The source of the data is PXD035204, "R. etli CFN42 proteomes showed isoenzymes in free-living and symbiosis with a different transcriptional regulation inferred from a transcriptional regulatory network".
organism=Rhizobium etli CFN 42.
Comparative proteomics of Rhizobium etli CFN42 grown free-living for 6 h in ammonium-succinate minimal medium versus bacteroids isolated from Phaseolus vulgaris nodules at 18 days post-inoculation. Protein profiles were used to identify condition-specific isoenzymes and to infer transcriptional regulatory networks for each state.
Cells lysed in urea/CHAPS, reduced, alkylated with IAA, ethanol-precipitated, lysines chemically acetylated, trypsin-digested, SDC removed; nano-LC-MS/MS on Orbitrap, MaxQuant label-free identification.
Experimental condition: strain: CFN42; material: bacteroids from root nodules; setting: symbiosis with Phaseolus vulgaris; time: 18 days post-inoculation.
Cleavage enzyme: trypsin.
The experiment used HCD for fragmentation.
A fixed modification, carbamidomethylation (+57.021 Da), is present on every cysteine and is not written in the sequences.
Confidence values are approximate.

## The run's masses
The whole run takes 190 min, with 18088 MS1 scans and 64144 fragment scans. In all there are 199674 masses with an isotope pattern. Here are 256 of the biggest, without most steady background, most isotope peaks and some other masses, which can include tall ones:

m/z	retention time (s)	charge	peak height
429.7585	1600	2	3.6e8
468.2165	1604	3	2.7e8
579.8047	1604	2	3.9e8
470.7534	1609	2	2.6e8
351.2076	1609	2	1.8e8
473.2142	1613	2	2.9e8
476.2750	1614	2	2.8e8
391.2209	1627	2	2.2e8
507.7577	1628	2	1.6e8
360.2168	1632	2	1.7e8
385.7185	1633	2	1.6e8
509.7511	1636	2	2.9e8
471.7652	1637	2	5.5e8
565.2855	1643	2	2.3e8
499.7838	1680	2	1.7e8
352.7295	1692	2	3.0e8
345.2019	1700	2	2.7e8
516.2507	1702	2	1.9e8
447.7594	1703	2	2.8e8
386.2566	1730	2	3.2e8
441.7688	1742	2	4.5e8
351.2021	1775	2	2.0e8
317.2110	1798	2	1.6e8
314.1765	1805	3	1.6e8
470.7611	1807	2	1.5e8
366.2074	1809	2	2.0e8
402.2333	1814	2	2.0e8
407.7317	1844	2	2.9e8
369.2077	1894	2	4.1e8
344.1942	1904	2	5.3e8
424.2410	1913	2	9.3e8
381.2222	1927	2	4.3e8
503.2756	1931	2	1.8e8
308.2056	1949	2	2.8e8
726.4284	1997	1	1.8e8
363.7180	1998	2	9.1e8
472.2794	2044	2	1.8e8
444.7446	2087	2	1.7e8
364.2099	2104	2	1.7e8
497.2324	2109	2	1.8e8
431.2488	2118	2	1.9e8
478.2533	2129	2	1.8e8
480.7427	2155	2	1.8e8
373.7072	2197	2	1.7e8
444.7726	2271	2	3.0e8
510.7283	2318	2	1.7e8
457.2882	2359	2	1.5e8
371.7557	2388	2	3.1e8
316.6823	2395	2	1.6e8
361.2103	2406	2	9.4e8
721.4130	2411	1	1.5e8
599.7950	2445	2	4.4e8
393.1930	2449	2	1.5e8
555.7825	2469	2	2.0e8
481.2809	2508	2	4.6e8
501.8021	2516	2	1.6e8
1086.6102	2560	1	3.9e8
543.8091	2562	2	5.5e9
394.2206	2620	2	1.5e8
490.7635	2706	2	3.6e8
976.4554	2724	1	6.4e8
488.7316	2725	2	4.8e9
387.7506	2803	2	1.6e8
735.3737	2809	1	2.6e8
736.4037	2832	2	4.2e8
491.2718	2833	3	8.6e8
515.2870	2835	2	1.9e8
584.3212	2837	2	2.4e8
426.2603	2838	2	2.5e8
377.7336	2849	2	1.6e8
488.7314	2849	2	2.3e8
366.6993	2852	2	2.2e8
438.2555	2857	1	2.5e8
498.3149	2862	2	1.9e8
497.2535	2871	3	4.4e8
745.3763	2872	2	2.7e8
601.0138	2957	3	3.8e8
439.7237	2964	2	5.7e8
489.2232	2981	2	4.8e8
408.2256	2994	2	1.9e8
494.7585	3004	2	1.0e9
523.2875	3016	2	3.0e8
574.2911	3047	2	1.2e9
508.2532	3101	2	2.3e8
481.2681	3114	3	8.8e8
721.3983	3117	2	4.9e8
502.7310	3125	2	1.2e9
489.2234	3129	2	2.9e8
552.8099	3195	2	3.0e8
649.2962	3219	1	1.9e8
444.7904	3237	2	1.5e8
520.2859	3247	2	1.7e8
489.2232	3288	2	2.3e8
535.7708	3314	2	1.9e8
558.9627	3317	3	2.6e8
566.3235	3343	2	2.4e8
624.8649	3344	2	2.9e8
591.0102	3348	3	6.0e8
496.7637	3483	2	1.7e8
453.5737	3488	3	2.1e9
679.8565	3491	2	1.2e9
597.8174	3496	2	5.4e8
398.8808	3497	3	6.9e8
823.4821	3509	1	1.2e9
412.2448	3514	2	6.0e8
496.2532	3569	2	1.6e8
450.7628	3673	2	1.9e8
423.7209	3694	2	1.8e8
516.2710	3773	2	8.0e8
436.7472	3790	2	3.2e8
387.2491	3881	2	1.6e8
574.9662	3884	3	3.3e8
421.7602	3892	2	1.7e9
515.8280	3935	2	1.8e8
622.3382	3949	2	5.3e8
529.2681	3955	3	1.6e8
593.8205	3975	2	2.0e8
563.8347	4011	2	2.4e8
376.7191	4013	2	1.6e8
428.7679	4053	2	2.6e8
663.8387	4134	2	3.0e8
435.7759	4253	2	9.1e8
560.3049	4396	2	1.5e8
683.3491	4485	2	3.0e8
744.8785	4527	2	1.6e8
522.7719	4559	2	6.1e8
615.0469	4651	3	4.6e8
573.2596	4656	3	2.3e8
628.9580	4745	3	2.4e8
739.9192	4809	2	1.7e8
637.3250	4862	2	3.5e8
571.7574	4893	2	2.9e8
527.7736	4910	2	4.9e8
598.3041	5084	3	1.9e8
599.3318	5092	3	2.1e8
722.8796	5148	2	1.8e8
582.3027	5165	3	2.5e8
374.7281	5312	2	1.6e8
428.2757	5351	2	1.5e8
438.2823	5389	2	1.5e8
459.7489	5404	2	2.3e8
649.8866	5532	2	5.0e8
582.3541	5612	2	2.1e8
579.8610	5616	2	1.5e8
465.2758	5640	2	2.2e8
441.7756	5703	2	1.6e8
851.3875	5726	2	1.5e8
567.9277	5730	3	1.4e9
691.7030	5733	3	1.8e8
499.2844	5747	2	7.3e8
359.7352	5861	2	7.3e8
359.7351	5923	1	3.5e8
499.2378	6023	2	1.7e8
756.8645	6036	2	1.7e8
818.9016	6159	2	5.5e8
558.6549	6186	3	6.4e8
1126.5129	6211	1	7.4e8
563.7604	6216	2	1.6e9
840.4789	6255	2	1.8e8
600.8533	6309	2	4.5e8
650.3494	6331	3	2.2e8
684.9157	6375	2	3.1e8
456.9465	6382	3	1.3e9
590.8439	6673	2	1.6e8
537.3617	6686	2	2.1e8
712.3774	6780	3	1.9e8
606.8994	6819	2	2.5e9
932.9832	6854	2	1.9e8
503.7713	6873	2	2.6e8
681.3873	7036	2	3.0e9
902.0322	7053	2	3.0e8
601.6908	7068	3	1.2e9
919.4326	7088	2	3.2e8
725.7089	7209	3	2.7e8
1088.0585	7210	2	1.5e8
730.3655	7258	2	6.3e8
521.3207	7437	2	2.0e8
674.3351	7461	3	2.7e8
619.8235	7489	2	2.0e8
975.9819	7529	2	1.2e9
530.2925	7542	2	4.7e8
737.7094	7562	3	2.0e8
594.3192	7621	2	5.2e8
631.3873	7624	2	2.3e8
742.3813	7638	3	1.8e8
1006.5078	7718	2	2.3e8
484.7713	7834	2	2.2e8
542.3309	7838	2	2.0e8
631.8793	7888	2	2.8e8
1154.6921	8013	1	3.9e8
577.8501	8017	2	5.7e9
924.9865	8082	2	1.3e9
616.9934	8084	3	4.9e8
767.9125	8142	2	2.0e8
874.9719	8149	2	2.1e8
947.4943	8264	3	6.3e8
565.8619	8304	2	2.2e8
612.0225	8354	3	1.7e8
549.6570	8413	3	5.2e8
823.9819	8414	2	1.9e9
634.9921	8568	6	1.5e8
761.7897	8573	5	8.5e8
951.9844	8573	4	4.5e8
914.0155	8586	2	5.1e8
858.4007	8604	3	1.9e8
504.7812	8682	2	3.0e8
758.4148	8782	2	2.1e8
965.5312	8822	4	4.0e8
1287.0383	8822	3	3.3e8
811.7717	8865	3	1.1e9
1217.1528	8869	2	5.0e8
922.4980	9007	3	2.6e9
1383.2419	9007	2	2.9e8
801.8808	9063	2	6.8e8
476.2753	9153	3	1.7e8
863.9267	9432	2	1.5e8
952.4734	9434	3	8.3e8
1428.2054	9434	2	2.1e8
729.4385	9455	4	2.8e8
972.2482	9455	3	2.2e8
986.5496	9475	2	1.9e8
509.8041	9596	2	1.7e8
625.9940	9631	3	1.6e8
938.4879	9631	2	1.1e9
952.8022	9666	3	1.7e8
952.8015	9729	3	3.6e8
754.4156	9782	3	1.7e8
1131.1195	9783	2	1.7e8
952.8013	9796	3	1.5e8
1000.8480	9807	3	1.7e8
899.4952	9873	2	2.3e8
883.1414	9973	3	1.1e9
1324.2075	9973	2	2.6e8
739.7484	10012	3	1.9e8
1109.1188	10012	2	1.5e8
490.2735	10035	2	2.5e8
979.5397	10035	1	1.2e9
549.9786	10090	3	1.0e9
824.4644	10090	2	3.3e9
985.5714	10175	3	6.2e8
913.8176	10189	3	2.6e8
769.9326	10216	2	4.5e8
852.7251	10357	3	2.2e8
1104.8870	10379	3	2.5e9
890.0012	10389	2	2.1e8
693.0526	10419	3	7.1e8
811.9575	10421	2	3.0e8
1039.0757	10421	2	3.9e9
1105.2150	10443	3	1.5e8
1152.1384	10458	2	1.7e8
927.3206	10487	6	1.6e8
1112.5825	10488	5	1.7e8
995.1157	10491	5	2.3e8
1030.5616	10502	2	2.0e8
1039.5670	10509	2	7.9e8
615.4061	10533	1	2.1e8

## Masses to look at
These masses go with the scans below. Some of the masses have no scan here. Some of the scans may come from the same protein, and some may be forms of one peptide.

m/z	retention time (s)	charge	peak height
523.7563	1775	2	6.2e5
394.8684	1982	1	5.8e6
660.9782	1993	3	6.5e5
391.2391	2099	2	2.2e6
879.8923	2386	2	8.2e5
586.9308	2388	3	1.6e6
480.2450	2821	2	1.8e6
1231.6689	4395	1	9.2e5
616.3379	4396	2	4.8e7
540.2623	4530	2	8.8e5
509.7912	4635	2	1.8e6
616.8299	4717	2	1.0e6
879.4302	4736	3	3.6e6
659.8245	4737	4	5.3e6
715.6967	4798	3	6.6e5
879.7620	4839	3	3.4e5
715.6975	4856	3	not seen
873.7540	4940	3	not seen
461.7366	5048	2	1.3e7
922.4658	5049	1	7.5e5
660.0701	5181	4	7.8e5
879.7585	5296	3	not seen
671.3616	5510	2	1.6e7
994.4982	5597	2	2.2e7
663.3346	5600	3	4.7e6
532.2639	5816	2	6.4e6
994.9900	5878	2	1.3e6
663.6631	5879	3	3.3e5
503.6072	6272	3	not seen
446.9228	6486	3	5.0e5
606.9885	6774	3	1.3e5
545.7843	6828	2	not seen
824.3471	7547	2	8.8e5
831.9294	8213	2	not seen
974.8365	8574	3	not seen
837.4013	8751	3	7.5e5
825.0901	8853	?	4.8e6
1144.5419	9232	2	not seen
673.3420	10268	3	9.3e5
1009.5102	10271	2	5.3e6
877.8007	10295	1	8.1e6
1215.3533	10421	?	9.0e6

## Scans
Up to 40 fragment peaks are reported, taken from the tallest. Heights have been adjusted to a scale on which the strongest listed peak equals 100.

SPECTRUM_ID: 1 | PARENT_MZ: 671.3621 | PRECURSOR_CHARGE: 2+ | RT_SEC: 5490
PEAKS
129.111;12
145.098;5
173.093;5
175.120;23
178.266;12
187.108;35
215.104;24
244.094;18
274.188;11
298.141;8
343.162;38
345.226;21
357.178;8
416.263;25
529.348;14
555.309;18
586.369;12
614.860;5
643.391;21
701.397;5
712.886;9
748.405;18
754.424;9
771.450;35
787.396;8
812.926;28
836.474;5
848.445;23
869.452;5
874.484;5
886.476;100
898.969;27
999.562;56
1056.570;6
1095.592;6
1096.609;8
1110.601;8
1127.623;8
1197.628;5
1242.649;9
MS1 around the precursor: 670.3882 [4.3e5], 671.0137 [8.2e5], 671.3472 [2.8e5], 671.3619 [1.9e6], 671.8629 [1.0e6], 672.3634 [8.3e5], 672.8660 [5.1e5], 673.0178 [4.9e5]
Identified fragments:
  175.120 y1
  187.108 a2
  215.104 b2
  244.094 int. DQ
  274.188 y2
  343.162 b3
  345.226 y3
  357.178 int. DQL
  416.263 y4
  529.348 y5
  555.309 y10-H2O++
  643.391 y6
  754.424 y7-NH3
  771.450 y7
  869.452 y8-NH3
  886.476 y8
  999.562 y9
  1110.601 y10-NH3
  1127.623 y10
  1242.649 y11
Top candidate: VDQLDQNLAAVR (99%)
Source protein: Probable oxidoreductase protein (RHE_CH00818, Q2KC07)

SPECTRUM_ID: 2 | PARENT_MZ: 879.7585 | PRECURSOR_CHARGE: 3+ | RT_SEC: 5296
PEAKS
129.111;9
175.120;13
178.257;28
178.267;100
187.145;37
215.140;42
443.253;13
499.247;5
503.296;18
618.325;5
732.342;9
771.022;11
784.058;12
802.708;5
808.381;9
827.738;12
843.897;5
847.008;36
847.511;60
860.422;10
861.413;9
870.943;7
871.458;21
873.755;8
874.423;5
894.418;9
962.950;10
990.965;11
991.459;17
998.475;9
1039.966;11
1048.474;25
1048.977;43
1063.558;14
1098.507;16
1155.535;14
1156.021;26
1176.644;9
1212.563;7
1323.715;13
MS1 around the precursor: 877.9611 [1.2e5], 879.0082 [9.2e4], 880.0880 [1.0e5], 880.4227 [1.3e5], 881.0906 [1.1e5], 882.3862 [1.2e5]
Identified fragments:
  175.120 y1
  187.145 a2
  215.140 b2
  443.253 b4
  503.296 y4
  618.325 y5
  808.381 y22+++
  843.897 y15++
  861.413 y7
  873.755 parent-H2O+++
  894.418 y16++
  962.950 y17++
  991.459 y18++
  998.475 y8
  1039.966 y19-NH3++
  1048.474 y19++
  1048.977 y19++ isotope
  1155.535 y21++
Top candidate: TLIDVNGHTDSTGSLQHN(+0.98)QDLSQR (45%); TLIDVNGHTDSTGSLQHNQ(+0.98)DLSQR (40%); TLIDVNGHTDSTGSLQ(+0.98)HNQDLSQR (15%)
Localization is not certain.
Source protein: Outer membrane lipoprotein (ompA, Q2K6F8)

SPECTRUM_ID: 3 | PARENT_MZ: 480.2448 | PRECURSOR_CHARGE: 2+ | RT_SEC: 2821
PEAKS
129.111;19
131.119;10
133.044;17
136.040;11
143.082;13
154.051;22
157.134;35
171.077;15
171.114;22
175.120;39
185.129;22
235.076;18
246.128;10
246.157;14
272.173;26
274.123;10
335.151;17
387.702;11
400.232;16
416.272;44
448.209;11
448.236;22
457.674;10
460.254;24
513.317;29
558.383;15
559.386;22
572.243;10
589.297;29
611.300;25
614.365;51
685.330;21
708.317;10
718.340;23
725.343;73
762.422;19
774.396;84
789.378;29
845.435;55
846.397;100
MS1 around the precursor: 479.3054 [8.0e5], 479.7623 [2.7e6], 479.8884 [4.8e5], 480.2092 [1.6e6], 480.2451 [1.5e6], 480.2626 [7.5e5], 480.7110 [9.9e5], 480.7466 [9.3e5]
Identified fragments:
  171.114 b2
  175.120 y1
  460.254 y4
  589.297 y5
  718.340 y6
  789.378 y7
  846.397 y8
Top candidate: IGAEEGLDR (99%)
Source protein: Tagatose 6-phosphate kinase protein (RHE_PC00221, Q2K1R6)
Likely co-fragmented peptide: IACTLQPR, 2+, precursor 479.76. Ions: b2 185.129, y2 272.173, y3 400.232, y4 513.317, y5 614.365, y6 774.396, y7 845.435

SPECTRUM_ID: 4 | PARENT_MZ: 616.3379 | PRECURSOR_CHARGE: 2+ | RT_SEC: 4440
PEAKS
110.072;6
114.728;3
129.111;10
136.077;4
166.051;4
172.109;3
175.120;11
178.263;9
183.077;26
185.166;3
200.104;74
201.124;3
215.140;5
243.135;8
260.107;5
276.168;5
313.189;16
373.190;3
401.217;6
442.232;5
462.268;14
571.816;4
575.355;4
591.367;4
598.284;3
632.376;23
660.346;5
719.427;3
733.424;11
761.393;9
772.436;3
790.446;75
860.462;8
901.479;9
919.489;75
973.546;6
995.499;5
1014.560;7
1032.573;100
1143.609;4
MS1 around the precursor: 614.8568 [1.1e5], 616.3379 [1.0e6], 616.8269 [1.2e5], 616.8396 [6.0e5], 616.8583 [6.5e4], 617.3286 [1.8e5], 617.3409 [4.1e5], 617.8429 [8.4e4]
Identified fragments:
  172.109 a2
  175.120 y1
  183.077 b2-NH3
  200.104 b2
  201.124 int. IS
  215.140 int. LE-CO
  243.135 int. LE
  276.168 y2
  313.189 b3
  442.232 b4
  462.268 y4
  571.816 y11-H2O++
  575.355 y5
  632.376 y6
  733.424 y7
  772.436 y8-H2O
  790.446 y8
  901.479 y9-H2O
  919.489 y9
  1014.560 y10-H2O
  1032.573 y10
  1143.609 y11-NH3
Top candidate: AQLEGTGISVTR (99%)
Source protein: Outer membrane lipoprotein (ompA, Q2K6F8)

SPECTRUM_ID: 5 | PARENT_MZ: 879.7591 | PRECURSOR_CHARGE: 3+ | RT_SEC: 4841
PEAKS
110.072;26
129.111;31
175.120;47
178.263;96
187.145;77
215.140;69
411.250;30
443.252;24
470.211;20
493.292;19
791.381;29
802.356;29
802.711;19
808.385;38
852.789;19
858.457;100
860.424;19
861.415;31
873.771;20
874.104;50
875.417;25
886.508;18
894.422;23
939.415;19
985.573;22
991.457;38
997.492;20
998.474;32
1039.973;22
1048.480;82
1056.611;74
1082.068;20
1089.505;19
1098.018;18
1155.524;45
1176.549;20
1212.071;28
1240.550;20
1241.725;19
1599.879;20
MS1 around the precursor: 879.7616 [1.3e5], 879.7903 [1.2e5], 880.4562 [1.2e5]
Identified fragments:
  110.072 immonium H
  175.120 y1
  187.145 a2
  215.140 b2
  443.252 b4
  808.385 y22+++
  861.415 y7
  894.422 y16++
  991.457 y18++
  998.474 y8
  1039.973 y19-NH3++
  1048.480 y19++
  1089.505 y20-NH3++
  1098.018 y20++
  1155.524 y21++
  1212.071 y22++
Top candidate: TLIDVNGHTDSTGSLQHNQDLSQ(+0.98)R (30%); TLIDVNGHTDSTGSLQHN(+0.98)QDLSQR (20%); TLIDVNGHTDSTGSLQ(+0.98)HNQDLSQR (20%); TLIDVNGHTDSTGSLQHNQ(+0.98)DLSQR (15%)
Localization is not certain.
Source protein: Outer membrane lipoprotein (ompA, Q2K6F8)

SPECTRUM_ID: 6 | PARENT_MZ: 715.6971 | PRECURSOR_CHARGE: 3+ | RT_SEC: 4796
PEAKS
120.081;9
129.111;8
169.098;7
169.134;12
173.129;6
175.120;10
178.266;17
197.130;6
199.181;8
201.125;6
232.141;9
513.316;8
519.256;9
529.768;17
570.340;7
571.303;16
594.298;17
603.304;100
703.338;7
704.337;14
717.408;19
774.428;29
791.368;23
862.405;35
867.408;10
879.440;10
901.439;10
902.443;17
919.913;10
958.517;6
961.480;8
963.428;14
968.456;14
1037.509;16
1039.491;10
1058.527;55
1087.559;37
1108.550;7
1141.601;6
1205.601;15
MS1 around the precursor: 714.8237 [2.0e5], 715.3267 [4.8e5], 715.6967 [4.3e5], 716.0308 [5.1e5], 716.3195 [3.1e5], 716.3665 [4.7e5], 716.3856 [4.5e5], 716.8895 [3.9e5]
Identified fragments:
  120.081 immonium F
  169.134 int. PV-CO
  175.120 y1
  197.130 int. PV
  232.141 y2
  513.316 b5
  519.256 y5
  529.768 y11++
  570.340 b6
  704.337 y7
  717.408 b7
  774.428 b8
  791.368 y8
  862.405 y9
  958.517 b10
  961.480 y10
  1058.527 y11
  1087.559 b11
Top candidate: RVSAVGFGPSQ(+0.98)PVASNASEAGR (99%)
Source protein: Outer membrane lipoprotein (ompA, Q2K6F8)

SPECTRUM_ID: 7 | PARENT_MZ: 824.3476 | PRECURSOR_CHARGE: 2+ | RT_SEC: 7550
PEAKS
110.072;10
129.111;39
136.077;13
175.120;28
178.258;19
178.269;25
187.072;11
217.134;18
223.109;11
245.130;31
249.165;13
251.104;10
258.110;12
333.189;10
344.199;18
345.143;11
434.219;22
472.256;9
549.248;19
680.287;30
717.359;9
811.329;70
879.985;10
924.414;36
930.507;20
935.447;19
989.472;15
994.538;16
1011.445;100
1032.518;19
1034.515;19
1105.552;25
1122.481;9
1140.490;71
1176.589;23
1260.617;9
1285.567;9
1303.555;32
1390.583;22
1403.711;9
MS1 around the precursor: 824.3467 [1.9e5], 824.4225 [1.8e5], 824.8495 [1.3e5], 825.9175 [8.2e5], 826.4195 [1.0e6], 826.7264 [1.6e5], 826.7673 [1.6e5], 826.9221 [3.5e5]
Identified fragments:
  136.077 immonium Y
  175.120 y1
  187.072 int. GE
  223.109 int. SY-CO
  251.104 int. SY
  258.110 b3
  345.143 b4
  434.219 y3
  549.248 y4
  680.287 y5
  811.329 y6
  924.414 y7
  1011.445 y8
  1122.481 y9-H2O
  1140.490 y9
  1303.555 y10
  1390.583 y11
Top candidate: AGESYESLMMDCVR (99%)
Source protein: Lysyl-tRNA synthetase protein (genX, Q2K301)

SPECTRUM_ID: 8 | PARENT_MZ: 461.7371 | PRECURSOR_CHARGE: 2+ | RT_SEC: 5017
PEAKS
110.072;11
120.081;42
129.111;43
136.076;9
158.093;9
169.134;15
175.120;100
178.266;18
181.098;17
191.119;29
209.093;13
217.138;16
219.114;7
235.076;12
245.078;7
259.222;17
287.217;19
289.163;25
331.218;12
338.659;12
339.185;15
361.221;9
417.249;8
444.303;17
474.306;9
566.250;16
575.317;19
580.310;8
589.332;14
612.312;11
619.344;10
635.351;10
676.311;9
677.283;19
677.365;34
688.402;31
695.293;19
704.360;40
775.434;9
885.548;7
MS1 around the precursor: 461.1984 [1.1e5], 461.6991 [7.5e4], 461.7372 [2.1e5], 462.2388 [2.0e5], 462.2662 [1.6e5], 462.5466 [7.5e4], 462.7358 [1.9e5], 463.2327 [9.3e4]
Identified fragments:
  120.081 immonium F
  158.093 y1-NH3
  175.120 y1
  191.119 a2
  219.114 b2
  361.221 y3
  474.306 y4
  589.332 y5
  704.360 y6
Top candidate: AFDDLVSR (98%)
Source protein: Probable oxidoreductase protein (RHE_CH00818, Q2KC07)

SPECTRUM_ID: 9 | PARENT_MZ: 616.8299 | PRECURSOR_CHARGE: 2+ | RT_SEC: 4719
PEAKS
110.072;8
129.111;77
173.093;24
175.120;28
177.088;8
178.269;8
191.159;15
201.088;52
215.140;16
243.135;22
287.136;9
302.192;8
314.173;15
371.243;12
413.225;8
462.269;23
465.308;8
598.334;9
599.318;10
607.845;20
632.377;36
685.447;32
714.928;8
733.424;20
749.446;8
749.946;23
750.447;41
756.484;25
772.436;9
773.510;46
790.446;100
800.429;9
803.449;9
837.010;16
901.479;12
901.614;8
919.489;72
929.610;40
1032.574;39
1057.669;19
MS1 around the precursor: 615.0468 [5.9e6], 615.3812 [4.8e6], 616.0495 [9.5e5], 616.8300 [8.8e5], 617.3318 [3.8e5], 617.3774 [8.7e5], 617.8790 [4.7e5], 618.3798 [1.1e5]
Relative to scan 4, this peptide measures about 0.98 Da heavier. Recurring here: scan 4's y1, y4, y6, y7, y8, y9 and y10. Moved by the same mass: that scan's b2 to 201.088, b3 to 314.173.
Identified fragments:
  173.093 a2
  175.120 y1
  201.088 b2
  215.140 int. Q(+0.98)L-CO
  243.135 int. Q(+0.98)L
  314.173 b3
  462.269 y4
  632.377 y6
  733.424 y7
  772.436 y8-H2O
  790.446 y8
  901.479 y9-H2O
  919.489 y9
  1032.574 y10
Top candidate: AQ(+0.98)LEGTGISVTR (98%)
Source protein: Outer membrane lipoprotein (ompA, Q2K6F8)

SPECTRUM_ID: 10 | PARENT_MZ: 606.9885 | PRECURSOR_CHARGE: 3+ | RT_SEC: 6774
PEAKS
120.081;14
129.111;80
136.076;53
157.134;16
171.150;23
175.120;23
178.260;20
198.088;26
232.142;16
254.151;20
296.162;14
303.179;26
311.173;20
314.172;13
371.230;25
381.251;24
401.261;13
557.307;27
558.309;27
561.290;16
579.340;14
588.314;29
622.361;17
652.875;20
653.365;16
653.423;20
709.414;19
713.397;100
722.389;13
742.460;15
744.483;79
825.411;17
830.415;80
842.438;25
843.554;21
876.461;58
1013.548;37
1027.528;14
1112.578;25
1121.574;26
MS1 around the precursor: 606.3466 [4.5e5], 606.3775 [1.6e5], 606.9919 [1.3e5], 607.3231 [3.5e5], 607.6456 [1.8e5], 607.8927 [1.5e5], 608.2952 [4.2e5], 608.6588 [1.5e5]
Identified fragments:
  136.076 immonium Y
  175.120 y1
  303.179 y2
  371.230 int. ALSV
  588.314 y5
  713.397 b7
  830.415 y8
  876.461 b8
Top candidate: RALSVADYLGGQGIDQR (90%)
Source protein: Outer membrane lipoprotein (ompA, Q2K6F8)

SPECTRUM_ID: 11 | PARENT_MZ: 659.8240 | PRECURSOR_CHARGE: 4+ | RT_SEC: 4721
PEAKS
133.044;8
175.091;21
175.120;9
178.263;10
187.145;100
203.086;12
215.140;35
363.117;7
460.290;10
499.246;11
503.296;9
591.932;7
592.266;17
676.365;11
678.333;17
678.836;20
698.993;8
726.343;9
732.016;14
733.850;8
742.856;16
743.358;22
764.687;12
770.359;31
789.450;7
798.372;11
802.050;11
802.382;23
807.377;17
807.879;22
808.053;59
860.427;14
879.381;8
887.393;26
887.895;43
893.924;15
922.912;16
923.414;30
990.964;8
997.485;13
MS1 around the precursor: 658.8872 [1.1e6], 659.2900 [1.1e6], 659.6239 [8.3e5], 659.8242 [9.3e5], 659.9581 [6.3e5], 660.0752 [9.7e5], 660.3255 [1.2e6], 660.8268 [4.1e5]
Identified fragments:
  175.120 y1
  187.145 a2
  215.140 b2
  499.246 y8++
  503.296 y4
  698.993 y19+++
  732.016 y20+++
  733.850 y13-NH3++
  770.359 y21+++
  808.053 y22+++
  860.427 y7
  893.924 y16++
  990.964 y18++
  997.485 y8
Top candidate: TLIDVNGHTDSTGSLQHNQDLSQR (90%)
Source protein: Outer membrane lipoprotein (ompA, Q2K6F8)
Likely co-fragmented peptide: MACEEGQEDHLTDLATR, 3+, precursor 659.29. Ions: b2 203.086, b3 363.117, y4 460.290, y6 676.365, y7 789.450

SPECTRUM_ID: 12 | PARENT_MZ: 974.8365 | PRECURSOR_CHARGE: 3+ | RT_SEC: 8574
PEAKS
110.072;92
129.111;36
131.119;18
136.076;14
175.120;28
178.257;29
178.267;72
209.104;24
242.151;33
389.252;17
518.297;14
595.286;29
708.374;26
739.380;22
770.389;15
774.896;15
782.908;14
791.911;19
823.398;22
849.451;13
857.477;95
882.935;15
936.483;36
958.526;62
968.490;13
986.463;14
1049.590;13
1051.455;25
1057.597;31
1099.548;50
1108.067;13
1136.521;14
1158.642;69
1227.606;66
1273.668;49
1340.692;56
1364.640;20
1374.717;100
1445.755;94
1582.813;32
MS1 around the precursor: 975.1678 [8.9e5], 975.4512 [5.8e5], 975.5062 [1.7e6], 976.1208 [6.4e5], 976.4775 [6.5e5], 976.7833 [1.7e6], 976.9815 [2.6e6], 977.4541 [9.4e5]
Identified fragments:
  110.072 immonium H
  136.076 immonium Y
  175.120 y1
  209.104 int. HA
  242.151 b2
  389.252 y3
  518.297 y4
  595.286 b5
  708.374 b6
  739.380 b12++
  774.896 b13++
  782.908 y14-H2O++
  791.911 y14++
  823.398 b7
  857.477 y7
  882.935 b15++
  936.483 b8
  958.526 y8
  1057.597 y9
  1099.548 b9
  1108.067 y19++
  1158.642 y10
  1227.606 b10
  1273.668 y11
  1340.692 b11
  1374.717 y12
  1445.755 y13
  1582.813 y14
Top candidate: LQTDHIDLYQIHATDTVTPIEETLR (99%)
Source protein: Probable oxidoreductase protein (RHE_CH00818, Q2KC07)

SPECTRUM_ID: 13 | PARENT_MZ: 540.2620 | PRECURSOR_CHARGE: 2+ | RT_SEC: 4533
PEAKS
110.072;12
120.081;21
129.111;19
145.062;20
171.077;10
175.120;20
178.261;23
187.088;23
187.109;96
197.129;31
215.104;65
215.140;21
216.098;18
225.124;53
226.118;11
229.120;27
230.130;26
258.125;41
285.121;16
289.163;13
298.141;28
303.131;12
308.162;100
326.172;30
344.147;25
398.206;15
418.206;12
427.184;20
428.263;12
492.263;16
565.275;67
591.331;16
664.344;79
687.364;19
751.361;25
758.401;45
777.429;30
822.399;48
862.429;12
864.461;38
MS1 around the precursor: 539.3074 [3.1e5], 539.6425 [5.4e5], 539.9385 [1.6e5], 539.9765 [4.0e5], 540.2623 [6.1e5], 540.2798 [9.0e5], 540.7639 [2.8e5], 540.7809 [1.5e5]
Identified fragments:
  175.120 y1
  230.130 a2
  258.125 b2
  428.263 y4-CH4SO
  492.263 y4
  591.331 y5
  687.364 y6-CH4SO
  751.361 y6
  758.401 y7-CH4SO
  822.399 y7
Top candidate: AWACVAVM(+15.99)R (99%)
Source protein: Probable oxidoreductase protein (RHE_CH00818, Q2KC07)

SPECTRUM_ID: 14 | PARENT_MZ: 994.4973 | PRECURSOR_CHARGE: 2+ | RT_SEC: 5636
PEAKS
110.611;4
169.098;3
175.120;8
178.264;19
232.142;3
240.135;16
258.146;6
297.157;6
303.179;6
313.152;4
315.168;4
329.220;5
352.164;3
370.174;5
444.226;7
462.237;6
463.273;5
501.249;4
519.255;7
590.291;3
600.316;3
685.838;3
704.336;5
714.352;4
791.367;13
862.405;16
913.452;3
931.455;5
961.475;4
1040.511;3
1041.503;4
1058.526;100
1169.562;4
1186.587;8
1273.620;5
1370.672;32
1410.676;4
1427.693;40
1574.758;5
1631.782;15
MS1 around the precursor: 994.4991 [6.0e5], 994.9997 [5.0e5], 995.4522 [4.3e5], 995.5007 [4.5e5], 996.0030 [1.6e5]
Compared with scan 6, this peptide measures about 157.09 Da lighter. Shared peaks include scan 6's y1, y2, y5, y7, y8, y9, y10 and y11.
Identified fragments:
  169.098 b2-H2O
  175.120 y1
  232.142 y2
  240.135 b3-H2O
  258.146 b3
  303.179 y3
  313.152 int. PSQ
  315.168 int. SAVG
  370.174 int. GPSQ
  501.249 y5-H2O
  519.255 y5
  590.291 y6
  600.316 b7-H2O
  685.838 y14++
  704.336 y7
  714.352 y15++
  791.367 y8
  862.405 y9
  913.452 b10-NH3
  961.475 y10
  1040.511 y11-H2O
  1041.503 y11-NH3
  1058.526 y11
  1169.562 y12-NH3
  1186.587 y12
  1273.620 y13
  1370.672 y14
  1410.676 y15-NH3
  1427.693 y15
  1574.758 y16
  1631.782 y17
Top candidate: VSAVGFGPSQPVASNASEAGR (99%)
Source protein: Outer membrane lipoprotein (ompA, Q2K6F8)

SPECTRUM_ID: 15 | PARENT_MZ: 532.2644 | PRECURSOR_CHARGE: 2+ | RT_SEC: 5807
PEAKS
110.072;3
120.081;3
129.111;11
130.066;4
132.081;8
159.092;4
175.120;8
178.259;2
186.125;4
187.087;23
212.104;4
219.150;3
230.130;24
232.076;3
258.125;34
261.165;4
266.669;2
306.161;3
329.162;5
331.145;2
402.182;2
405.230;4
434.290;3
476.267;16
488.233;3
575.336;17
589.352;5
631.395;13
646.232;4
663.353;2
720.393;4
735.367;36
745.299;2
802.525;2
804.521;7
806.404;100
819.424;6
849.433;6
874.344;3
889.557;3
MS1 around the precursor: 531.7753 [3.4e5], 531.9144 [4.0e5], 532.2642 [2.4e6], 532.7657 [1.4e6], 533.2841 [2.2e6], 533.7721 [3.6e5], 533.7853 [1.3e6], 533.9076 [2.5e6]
Against scan 13, the neutral mass is about 16.00 Da lighter. Shared peaks include scan 13's b2 and y1. Shifted by that mass: scan 13's y4 to 476.267, y5 to 575.336, y6 to 735.367, y7 to 806.404.
Identified fragments:
  159.092 immonium W
  175.120 y1
  230.130 a2
  232.076 int. AC
  258.125 b2
  306.161 y2
  329.162 b3
  331.145 int. ACV
  402.182 int. ACVA
  405.230 y3
  476.267 y4
  488.233 y8-NH3++
  575.336 y5
  735.367 y6
  806.404 y7
Top candidate: AWACVAVMR (99%)
Source protein: Probable oxidoreductase protein (RHE_CH00818, Q2KC07)

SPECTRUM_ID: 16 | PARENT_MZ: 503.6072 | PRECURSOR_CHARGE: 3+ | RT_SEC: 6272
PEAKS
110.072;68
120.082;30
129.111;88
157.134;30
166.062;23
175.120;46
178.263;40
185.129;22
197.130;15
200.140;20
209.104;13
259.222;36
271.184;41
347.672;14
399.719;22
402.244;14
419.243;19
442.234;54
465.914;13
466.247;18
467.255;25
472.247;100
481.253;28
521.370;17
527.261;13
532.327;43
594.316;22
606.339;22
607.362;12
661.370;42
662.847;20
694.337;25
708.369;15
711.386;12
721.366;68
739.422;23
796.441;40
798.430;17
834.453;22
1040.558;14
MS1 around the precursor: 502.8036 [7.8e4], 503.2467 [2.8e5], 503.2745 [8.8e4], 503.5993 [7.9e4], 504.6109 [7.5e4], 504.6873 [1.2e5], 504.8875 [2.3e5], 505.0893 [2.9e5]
Identified fragments:
  110.072 immonium H
  120.082 immonium F
  157.134 a2
  175.120 y1
  185.129 b2
  399.719 y6++
  419.243 y3
  442.234 y10+++
  465.914 y11+++
  466.247 y11+++ isotope
  527.261 int. HFLE
  532.327 y4
  594.316 y9++
  661.370 y5
  662.847 y10++
  711.386 b6
  798.430 y6
  1040.558 y8
Top candidate: LAHFLEHELFPR (99%)
Source protein: Hypothetical conserved protein (RHE_PC00177, Q2K1M0)

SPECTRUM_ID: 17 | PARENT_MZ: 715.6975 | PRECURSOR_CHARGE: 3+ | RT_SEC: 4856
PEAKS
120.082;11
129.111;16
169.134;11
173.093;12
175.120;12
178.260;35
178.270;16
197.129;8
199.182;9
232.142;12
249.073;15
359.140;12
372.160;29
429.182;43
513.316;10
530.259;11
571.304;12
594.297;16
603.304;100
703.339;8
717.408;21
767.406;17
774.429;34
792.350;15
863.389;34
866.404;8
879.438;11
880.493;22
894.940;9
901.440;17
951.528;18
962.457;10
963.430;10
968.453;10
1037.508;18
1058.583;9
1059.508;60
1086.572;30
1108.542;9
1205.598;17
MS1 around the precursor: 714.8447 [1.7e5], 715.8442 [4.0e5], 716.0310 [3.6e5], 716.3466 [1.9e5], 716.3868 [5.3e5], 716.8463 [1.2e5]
Same precursor as scan 6. A modification may sit on another residue here, which would move the fragments between the two sites. The peaks in common include scan 6's b5, b7, b8, y1 and y2.
Identified fragments:
  120.082 immonium F
  175.120 y1
  232.142 y2
  513.316 b5
  530.259 y11++
  717.408 b7
  774.429 b8
  792.350 y8
  863.389 y9
  962.457 y10
  1058.583 a11
  1059.508 y11
  1086.572 b11
Top candidate: RVSAVGFGPSQPVASN(+0.98)ASEAGR (85%)
Source protein: Outer membrane lipoprotein (ompA, Q2K6F8)

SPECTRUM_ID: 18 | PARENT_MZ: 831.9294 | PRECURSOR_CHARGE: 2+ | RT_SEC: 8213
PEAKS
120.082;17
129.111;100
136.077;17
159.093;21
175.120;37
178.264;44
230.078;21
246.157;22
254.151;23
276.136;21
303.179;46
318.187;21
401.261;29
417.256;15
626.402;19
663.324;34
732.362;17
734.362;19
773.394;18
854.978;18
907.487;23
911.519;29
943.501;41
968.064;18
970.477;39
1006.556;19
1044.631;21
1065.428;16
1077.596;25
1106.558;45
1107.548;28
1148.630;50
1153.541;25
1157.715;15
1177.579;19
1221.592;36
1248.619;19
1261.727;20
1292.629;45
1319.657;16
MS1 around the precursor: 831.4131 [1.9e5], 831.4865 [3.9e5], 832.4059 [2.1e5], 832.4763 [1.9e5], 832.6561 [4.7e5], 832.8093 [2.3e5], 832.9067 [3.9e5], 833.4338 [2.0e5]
Identified fragments:
  136.077 immonium Y
  175.120 y1
  254.151 b3-H2O
  303.179 y2
  773.394 y7
  943.501 y9
  1106.558 y10
  1221.592 y11
  1292.629 y12
Top candidate: ALSVADYLGGQGIDQR (90%)
Source protein: Outer membrane lipoprotein (ompA, Q2K6F8)

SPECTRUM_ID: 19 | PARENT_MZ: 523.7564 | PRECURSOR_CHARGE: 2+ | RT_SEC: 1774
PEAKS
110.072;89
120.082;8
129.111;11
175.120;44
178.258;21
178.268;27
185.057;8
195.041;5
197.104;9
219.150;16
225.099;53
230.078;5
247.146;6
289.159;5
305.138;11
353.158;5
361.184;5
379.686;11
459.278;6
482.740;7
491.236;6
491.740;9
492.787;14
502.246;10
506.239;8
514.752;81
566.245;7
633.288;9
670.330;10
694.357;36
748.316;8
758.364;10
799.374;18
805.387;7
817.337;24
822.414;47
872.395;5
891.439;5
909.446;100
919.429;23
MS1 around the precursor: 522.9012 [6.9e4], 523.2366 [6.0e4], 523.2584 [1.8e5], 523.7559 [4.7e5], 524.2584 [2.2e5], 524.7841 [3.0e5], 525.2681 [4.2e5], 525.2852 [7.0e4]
Identified fragments:
  110.072 immonium H
  175.120 y1
  197.104 a2
  225.099 b2
  353.158 b3
  361.184 y3
  506.239 b5-NH3
  514.752 parent-H2O++
  694.357 y6
  805.387 y7-NH3
  822.414 y7
  872.395 b8
  891.439 y8-H2O
  909.446 y8
Top candidate: HSQGIYADR (99%)
Source protein: Hypothetical conserved protein (RHE_PC00177, Q2K1M0)

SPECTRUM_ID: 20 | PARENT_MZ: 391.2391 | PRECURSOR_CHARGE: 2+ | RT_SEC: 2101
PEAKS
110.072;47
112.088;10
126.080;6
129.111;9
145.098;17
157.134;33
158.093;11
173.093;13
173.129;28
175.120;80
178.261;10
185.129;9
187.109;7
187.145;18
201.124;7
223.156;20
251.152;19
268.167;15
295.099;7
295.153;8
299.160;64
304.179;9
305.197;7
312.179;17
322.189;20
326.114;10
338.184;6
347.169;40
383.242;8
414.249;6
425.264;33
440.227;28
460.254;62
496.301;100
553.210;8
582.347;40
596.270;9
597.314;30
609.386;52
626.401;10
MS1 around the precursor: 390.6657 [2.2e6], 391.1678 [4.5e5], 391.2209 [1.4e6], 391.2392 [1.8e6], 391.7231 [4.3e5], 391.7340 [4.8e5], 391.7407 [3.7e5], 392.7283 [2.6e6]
Identified fragments:
  110.072 immonium H
  112.088 immonium R-NH3
  145.098 a2
  157.134 int. IA-CO
  158.093 y1-NH3
  173.093 b2
  175.120 y1
  185.129 int. IA
  223.156 int. IH-CO
  251.152 int. IH
  268.167 b3-H2O
  295.153 y2-NH3
  305.197 y5++
  312.179 y2
  322.189 int. AIH
  425.264 y3
  496.301 y4
  609.386 y5
Top candidate: ATIAIHR (99%)
Source protein: Tagatose 6-phosphate kinase protein (RHE_PC00221, Q2K1R6)

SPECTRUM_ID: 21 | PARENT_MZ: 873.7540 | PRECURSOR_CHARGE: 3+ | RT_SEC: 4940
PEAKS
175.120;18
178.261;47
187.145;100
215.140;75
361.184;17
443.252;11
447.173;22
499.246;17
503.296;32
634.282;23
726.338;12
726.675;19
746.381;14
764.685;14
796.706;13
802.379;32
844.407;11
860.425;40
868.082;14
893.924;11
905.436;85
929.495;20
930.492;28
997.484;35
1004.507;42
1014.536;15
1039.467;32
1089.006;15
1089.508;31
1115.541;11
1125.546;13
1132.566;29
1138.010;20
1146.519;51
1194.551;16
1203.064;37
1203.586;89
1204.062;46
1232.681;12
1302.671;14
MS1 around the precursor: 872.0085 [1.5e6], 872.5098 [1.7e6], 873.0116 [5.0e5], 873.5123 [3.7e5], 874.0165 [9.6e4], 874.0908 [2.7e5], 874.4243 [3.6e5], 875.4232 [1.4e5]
Compared with scan 11, the neutral mass is about 17.03 Da lighter. Recurring here: scan 11's b2, y1, y4, y7, y8, y8++ and y16++. Shifted by that mass, divided by the ion's charge: scan 11's y21+++ to 764.685, y22+++ to 802.379.
Identified fragments:
  175.120 y1
  187.145 a2
  215.140 b2
  443.252 b4
  499.246 y8++
  503.296 y4
  746.381 y6
  764.685 y21+++
  802.379 y22+++
  860.425 y7
  868.082 parent-NH3+++
  893.924 y16++
  997.484 y8
  1039.467 y19++
  1089.006 y20++
  1089.508 y20++ isotope
  1125.546 y9
  1138.010 y21-NH3++
  1146.519 y21++
  1194.551 y22-NH3++
  1203.064 y22++
Top candidate: TLIDVN(-17.03)GHTDSTGSLQHNQDLSQR (70%)
Source protein: Outer membrane lipoprotein (ompA, Q2K6F8), if the peptide is right

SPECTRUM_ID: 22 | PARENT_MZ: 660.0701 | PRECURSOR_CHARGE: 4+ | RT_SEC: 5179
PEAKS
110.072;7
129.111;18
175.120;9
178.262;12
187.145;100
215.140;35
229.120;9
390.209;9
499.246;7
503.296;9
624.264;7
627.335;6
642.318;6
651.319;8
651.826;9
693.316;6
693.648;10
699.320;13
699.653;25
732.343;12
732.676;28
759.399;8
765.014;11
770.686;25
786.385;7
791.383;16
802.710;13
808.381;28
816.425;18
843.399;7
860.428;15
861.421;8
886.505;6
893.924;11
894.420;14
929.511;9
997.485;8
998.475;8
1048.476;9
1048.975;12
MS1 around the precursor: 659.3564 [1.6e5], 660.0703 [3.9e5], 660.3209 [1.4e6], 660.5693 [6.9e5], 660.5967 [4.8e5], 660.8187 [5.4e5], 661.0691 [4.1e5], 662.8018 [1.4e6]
Relative to scan 11, the neutral mass is about 0.98 Da heavier. Recurring here: that scan's b2, y1, y4, y7, y8, y8++ and y16++. Shifted by that mass, divided by the ion's charge: that scan's y19+++ to 699.320, y20+++ to 732.343, y21+++ to 770.686, y22+++ to 808.381.
Identified fragments:
  110.072 immonium H
  175.120 y1
  187.145 a2
  215.140 b2
  229.120 int. ID
  390.209 y3
  499.246 y8++
  503.296 y4
  699.320 y19+++
  699.653 y19+++ isotope
  732.343 y20+++
  732.676 y20+++ isotope
  770.686 y21+++
  808.381 y22+++
  843.399 y15++
  860.428 y7
  893.924 y16++
  894.420 y16++ isotope
  997.485 y8
  1048.476 y19++
  1048.975 y19++ isotope
Top candidate: TLIDVN(+0.98)GHTDSTGSLQHNQDLSQR (70%); TLIDVNGHTDSTGSLQ(+0.98)HNQDLSQR (10%)
Localization is not certain.
Source protein: Outer membrane lipoprotein (ompA, Q2K6F8), if the peptide is right

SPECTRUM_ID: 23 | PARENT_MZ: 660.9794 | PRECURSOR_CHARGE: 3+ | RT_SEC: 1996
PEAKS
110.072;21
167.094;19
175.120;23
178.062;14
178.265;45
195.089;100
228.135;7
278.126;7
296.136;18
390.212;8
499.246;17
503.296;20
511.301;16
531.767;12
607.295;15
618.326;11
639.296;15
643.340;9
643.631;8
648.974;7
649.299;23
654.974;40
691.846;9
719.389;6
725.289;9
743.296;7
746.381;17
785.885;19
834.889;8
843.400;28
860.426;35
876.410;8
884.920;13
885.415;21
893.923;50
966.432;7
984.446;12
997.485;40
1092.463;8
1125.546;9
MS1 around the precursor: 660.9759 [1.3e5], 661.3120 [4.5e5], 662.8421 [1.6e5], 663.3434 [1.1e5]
Relative to scan 11, this peptide measures about 655.35 Da lighter. Recurring here: scan 11's y1, y4, y7, y8, y8++ and y16++.
Identified fragments:
  110.072 immonium H
  167.094 a2
  175.120 y1
  195.089 b2
  278.126 b3-H2O
  296.136 b3
  390.212 y3
  499.246 y8++
  503.296 y4
  618.326 y5
  654.974 parent-H2O+++
  691.846 y12++
  725.289 b8-H2O
  743.296 b8
  746.381 y6
  785.885 y14++
  834.889 y15-NH3++
  843.400 y15++
  860.426 y7
  884.920 y16-H2O++
  885.415 y16-NH3++
  893.923 y16++
  966.432 b10-H2O
  984.446 b10
  997.485 y8
  1125.546 y9
Top candidate: GHTDSTGSLQHNQDLSQR (99%)
Source protein: Outer membrane lipoprotein (ompA, Q2K6F8)

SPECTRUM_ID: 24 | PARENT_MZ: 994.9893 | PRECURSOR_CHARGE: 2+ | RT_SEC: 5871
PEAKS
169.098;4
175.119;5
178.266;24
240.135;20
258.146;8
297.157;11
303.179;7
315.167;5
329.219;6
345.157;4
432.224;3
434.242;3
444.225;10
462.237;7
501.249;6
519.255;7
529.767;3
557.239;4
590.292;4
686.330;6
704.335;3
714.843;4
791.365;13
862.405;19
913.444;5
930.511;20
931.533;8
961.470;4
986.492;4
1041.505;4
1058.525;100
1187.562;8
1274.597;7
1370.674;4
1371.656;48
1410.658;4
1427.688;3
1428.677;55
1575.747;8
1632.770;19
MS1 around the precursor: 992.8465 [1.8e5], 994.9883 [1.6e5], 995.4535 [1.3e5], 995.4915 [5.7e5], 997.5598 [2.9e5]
Compared with scan 14, the neutral mass is about 0.98 Da heavier. Recurring here: that scan's y3, y5, y6, y7, y8, y9, y10 and y11. Shifted by that mass, divided by the ion's charge: that scan's y12 to 1187.562, y13 to 1274.597, y14 to 1371.656, y14++ to 686.330, y15 to 1428.677.
Identified fragments:
  169.098 b2-H2O
  175.119 y1
  240.135 b3-H2O
  258.146 b3
  303.179 y3
  315.167 int. SAVG
  432.224 y4
  501.249 y5-H2O
  519.255 y5
  529.767 y11++
  590.292 y6
  686.330 y14++
  704.335 y7
  714.843 y15++
  791.365 y8
  862.405 y9
  913.444 b10-H2O
  961.470 y10
  1041.505 y11-NH3
  1058.525 y11
  1187.562 y12
  1274.597 y13
  1371.656 y14
  1410.658 y15-H2O
  1428.677 y15
  1575.747 y16
  1632.770 y17
Top candidate: VSAVGFGPSQ(+0.98)PVASNASEAGR (99%)
Source protein: Outer membrane lipoprotein (ompA, Q2K6F8)

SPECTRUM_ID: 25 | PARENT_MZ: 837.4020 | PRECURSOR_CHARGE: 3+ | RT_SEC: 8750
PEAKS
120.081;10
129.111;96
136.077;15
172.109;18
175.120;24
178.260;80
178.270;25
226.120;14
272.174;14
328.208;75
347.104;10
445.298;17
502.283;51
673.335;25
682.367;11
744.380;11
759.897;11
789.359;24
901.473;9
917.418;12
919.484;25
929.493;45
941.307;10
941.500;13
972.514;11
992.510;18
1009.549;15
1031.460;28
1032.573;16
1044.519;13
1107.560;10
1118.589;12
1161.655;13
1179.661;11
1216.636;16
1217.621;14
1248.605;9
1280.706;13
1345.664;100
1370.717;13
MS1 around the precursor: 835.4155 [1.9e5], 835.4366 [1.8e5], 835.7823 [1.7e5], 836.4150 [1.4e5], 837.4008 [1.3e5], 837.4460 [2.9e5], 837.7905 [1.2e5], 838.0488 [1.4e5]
Identified fragments: nothing assigned
Top candidate: no peptide assigned

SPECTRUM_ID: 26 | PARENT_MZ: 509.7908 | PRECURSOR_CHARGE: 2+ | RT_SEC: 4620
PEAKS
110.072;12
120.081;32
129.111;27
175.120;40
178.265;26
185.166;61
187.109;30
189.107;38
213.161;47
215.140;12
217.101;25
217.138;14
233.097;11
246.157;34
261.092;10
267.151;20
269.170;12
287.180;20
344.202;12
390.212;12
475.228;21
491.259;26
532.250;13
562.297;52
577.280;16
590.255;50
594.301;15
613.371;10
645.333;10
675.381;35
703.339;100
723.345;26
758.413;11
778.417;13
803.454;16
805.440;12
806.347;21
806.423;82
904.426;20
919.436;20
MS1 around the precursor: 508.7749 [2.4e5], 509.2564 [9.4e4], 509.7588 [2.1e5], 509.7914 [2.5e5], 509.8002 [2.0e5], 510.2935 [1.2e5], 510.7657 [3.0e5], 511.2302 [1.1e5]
Identified fragments:
  175.120 y1
  185.166 a2
  213.161 b2
  344.202 b3
  390.212 y4
  491.259 y5
  562.297 y6
  675.381 y7
  806.423 y8
Top candidate: LVMLATGASR (99%)
Source protein: Lysyl-tRNA synthetase protein (genX, Q2K301)

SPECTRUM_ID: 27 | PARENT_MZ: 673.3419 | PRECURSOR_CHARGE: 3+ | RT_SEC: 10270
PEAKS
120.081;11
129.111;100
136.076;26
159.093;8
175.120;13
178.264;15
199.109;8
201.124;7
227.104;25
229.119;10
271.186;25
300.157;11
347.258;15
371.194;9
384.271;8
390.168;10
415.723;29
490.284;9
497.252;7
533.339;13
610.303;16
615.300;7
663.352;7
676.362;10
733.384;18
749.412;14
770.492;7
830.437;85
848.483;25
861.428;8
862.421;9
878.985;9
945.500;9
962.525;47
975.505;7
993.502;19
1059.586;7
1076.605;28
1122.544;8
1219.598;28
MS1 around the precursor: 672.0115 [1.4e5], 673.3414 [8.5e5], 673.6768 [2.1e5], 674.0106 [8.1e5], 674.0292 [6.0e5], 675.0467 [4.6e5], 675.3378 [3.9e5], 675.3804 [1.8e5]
Identified fragments:
  136.076 immonium Y
  159.093 immonium W
  175.120 y1
  199.109 int. PE-CO
  201.124 a2
  227.104 int. PE
  229.119 b2
  390.168 int. PEY
  415.723 y7++
  490.284 y4
  497.252 y8++
  610.303 y10++
  615.300 b6
  676.362 y5
  733.384 y6
  830.437 y7
  993.502 y8
  1122.544 y9
  1219.598 y10
Top candidate: LDEVSALAPEYPGWMLAR (99%)
Source protein: Probable oxidoreductase protein (RHE_CH00818, Q2KC07)

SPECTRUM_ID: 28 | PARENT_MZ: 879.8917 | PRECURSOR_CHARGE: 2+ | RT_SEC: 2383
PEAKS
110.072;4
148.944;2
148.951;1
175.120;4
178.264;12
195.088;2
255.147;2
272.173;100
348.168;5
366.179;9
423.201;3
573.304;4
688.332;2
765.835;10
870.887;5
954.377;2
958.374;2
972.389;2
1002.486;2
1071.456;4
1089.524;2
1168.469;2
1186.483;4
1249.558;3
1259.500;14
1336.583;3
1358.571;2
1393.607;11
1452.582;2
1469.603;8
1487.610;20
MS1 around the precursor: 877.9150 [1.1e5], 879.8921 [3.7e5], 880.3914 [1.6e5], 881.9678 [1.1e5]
Identified fragments:
  110.072 immonium H
  175.120 y1
  195.088 int. HG
  255.147 y2-NH3
  272.173 y2
  348.168 b3-H2O
  366.179 b3
  423.201 b4
  573.304 y5
  688.332 y6
  765.835 y14++
  870.887 parent-H2O++
  954.377 b9-H2O
  972.389 b9
  1002.486 y9
  1071.456 b10
  1089.524 y10
  1168.469 b11-H2O
  1186.483 b11
  1249.558 y11
  1336.583 y12
  1393.607 y13
  1469.603 b14-H2O
  1487.610 b14
Top candidate: EVHGSCSSQVDSVDPR (99%)
Source protein: PF03932 family protein CutC (cutC, Q2KCX7)

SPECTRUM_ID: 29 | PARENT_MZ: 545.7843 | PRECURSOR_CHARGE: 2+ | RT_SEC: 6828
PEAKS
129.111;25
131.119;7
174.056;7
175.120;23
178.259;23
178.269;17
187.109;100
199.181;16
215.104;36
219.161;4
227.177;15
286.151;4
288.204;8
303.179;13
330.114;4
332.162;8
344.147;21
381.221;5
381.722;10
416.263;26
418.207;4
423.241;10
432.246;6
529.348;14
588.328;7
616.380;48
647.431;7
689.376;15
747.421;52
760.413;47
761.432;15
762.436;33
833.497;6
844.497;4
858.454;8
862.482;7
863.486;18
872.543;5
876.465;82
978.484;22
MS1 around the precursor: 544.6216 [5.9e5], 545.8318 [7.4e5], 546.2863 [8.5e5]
Identified fragments:
  175.120 y1
  187.109 a2
  199.181 int. LL-CO
  215.104 b2
  227.177 int. LL
  286.151 y2-NH3
  303.179 y2
  344.147 b3
  416.263 y3
  529.348 y4
  616.380 y5
  747.421 y6
  858.454 y7-H2O
  876.465 y7
Top candidate: DVEMSLLQR (99%)
Source protein: Hypothetical conserved protein (RHE_CH02943, Q2K626)

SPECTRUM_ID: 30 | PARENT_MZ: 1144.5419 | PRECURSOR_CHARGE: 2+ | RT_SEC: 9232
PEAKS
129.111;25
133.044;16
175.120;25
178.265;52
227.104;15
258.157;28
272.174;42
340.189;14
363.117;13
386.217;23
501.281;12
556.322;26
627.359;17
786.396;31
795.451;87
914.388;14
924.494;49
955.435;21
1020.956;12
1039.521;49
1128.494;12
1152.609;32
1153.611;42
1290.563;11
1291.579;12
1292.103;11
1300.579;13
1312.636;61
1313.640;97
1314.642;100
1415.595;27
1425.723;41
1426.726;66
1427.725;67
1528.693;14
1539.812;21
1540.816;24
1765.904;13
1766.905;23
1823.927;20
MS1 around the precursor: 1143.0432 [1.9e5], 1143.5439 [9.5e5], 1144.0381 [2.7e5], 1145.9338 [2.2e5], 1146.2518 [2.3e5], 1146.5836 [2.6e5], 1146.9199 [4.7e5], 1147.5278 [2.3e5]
Identified fragments:
  175.120 y1
  914.388 y8
  1128.494 y10
  1300.579 y12
  1415.595 y13
  1528.693 y14
Top candidate: SLAAGVNFIDTADVYSSGESER (90%)
Source protein: Probable oxidoreductase protein (RHE_CH00818, Q2KC07)
Likely co-fragmented peptide: AMCTGPELLCLDEPAAGLNPR, 2+, precursor 1143.05. Ions: y2 272.174, b3 363.117, y3 386.217, y5 556.322, y6 627.359, y8 795.451, y9 924.494, y10 1039.521, y11 1152.609, y12 1312.636, y13 1425.723

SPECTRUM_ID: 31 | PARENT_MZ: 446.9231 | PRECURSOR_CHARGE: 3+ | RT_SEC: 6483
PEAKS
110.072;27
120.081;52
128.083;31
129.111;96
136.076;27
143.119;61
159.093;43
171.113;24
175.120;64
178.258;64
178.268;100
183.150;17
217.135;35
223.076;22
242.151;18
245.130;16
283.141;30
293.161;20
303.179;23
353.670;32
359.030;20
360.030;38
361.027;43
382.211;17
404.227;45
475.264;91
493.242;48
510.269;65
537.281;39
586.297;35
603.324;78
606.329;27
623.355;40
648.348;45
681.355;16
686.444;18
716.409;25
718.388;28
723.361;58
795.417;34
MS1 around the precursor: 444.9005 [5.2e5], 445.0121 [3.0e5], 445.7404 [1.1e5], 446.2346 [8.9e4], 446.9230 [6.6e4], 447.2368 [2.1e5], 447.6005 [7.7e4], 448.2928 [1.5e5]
Identified fragments:
  175.120 y1
  242.151 int. GAI
  283.141 b3
  293.161 y6-H2O++
  303.179 y3
  382.211 b4
  404.227 y4
  475.264 y5
  493.242 b6-NH3
  510.269 b6
  586.297 y6-NH3
  603.324 y6
  606.329 b7-NH3
  623.355 b7
  716.409 y7
Top candidate: PANVGAILQATGAR (99%)
Source protein: PF03932 family protein CutC (cutC, Q2KCX7)

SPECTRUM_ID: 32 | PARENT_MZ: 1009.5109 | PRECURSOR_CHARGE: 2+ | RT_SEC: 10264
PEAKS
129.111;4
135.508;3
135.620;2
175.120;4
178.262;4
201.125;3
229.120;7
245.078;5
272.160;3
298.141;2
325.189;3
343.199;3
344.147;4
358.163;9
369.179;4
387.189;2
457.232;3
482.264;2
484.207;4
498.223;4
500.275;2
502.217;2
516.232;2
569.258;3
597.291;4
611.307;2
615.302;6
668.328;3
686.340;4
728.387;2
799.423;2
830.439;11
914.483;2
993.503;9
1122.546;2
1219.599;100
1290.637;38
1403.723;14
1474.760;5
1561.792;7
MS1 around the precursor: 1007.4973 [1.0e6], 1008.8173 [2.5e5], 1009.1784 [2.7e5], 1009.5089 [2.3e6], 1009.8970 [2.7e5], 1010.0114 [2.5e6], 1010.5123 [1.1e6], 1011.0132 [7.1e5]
Same neutral mass as scan 27, at another charge and at about the same time. Shared peaks include scan 27's b2, b6, y1, y7, y8, y9 and y10.
Identified fragments:
  175.120 y1
  201.125 a2
  229.120 b2
  245.078 int. DE
  272.160 int. SAL
  298.141 int. APE
  343.199 int. SALA
  344.147 int. DEV
  358.163 b3
  387.189 int. EVSA
  457.232 b4
  597.291 b6-H2O
  615.302 b6
  728.387 b7
  799.423 b8
  830.439 y7
  993.503 y8
  1122.546 y9
  1219.599 y10
  1290.637 y11
  1403.723 y12
  1474.760 y13
  1561.792 y14
Top candidate: LDEVSALAPEYPGWMLAR (99%)
Source protein: Probable oxidoreductase protein (RHE_CH00818, Q2KC07)

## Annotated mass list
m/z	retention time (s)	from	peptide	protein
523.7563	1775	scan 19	HSQGIYADR	Hypothetical conserved protein (Q2K1M0)
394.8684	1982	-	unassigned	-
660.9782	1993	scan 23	GHTDSTGSLQHNQDLSQR	ompA
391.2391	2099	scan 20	ATIAIHR	Tagatose 6-phosphate kinase protein (Q2K1R6)
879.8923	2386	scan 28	EVHGSCSSQVDSVDPR	cutC
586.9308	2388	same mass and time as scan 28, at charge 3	EVHGSCSSQVDSVDPR	cutC
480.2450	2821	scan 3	IGAEEGLDR	Tagatose 6-phosphate kinase protein (Q2K1R6)
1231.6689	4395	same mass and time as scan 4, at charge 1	AQLEGTGISVTR	ompA
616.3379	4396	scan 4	AQLEGTGISVTR	ompA
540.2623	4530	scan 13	AWACVAVM(+15.99)R	Probable oxidoreductase protein (Q2KC07)
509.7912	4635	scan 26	LVMLATGASR	genX
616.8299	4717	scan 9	AQ(+0.98)LEGTGISVTR	ompA
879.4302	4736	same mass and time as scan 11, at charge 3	TLIDVNGHTDSTGSLQHNQDLSQR	ompA
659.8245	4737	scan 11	TLIDVNGHTDSTGSLQHNQDLSQR	ompA
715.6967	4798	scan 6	RVSAVGFGPSQ(+0.98)PVASNASEAGR	ompA
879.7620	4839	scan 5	TLIDVNGHTDSTGSLQHNQDLSQ(+0.98)R (site uncertain)	ompA
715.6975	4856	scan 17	RVSAVGFGPSQPVASN(+0.98)ASEAGR	ompA
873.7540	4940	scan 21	TLIDVN(-17.03)GHTDSTGSLQHNQDLSQR (uncertain)	ompA, if the peptide is right
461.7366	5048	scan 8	AFDDLVSR	Probable oxidoreductase protein (Q2KC07)
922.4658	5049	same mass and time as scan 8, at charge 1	AFDDLVSR	Probable oxidoreductase protein (Q2KC07)
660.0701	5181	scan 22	TLIDVN(+0.98)GHTDSTGSLQHNQDLSQR (uncertain)	ompA, if the peptide is right
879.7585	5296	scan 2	TLIDVNGHTDSTGSLQHN(+0.98)QDLSQR (site uncertain)	ompA
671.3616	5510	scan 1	VDQLDQNLAAVR	Probable oxidoreductase protein (Q2KC07)
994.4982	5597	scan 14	VSAVGFGPSQPVASNASEAGR	ompA
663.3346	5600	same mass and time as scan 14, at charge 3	VSAVGFGPSQPVASNASEAGR	ompA
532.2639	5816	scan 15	AWACVAVMR	Probable oxidoreductase protein (Q2KC07)
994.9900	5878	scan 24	VSAVGFGPSQ(+0.98)PVASNASEAGR	ompA
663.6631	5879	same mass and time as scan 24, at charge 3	VSAVGFGPSQ(+0.98)PVASNASEAGR	ompA
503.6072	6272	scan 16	LAHFLEHELFPR	Hypothetical conserved protein (Q2K1M0)
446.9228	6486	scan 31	PANVGAILQATGAR	cutC
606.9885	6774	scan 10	RALSVADYLGGQGIDQR	ompA
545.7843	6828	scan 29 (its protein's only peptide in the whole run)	DVEMSLLQR	Hypothetical conserved protein (Q2K626) (rests on one peptide)
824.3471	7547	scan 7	AGESYESLMMDCVR	genX
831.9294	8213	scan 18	ALSVADYLGGQGIDQR	ompA
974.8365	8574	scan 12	LQTDHIDLYQIHATDTVTPIEETLR	Probable oxidoreductase protein (Q2KC07)
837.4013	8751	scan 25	unassigned	-
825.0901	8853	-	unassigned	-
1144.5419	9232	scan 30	SLAAGVNFIDTADVYSSGESER	Probable oxidoreductase protein (Q2KC07)
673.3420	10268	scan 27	LDEVSALAPEYPGWMLAR	Probable oxidoreductase protein (Q2KC07)
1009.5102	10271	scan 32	LDEVSALAPEYPGWMLAR	Probable oxidoreductase protein (Q2KC07)
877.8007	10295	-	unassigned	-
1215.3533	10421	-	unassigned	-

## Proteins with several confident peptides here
- Scans 1, 8, 12, 13, 15, 27, 30 and 32: 6 peptides of Probable oxidoreductase protein (RHE_CH00818, Q2KC07). These scans cover residues 50-71, 122-154, 254-262, 296-307 and 318-335 of its 349 residues.
- Scans 2, 4, 5, 6, 9, 10, 11, 14, 17, 18, 23 and 24: 7 peptides of Outer membrane lipoprotein (ompA, Q2K6F8). These scans cover residues 89-100 and 143-205 of its 221 residues. Scans 21 and 22 may belong here too.
- Scans 3 and 20: 2 peptides of Tagatose 6-phosphate kinase protein (RHE_PC00221, Q2K1R6). These scans cover residues 75-83 and 199-205 of its 422 residues.
- Scans 7 and 26: 2 peptides of Lysyl-tRNA synthetase protein (genX, Q2K301). These scans cover residues 126-139 and 330-339 of its 353 residues.
- Scans 16 and 19: 2 peptides of Hypothetical conserved protein (RHE_PC00177, Q2K1M0). These scans cover residues 124-135 and 261-269 of its 337 residues.
- Scans 28 and 31: 2 peptides of PF03932 family protein CutC (cutC, Q2KCX7). These scans cover residues 182-211 of its 241 residues.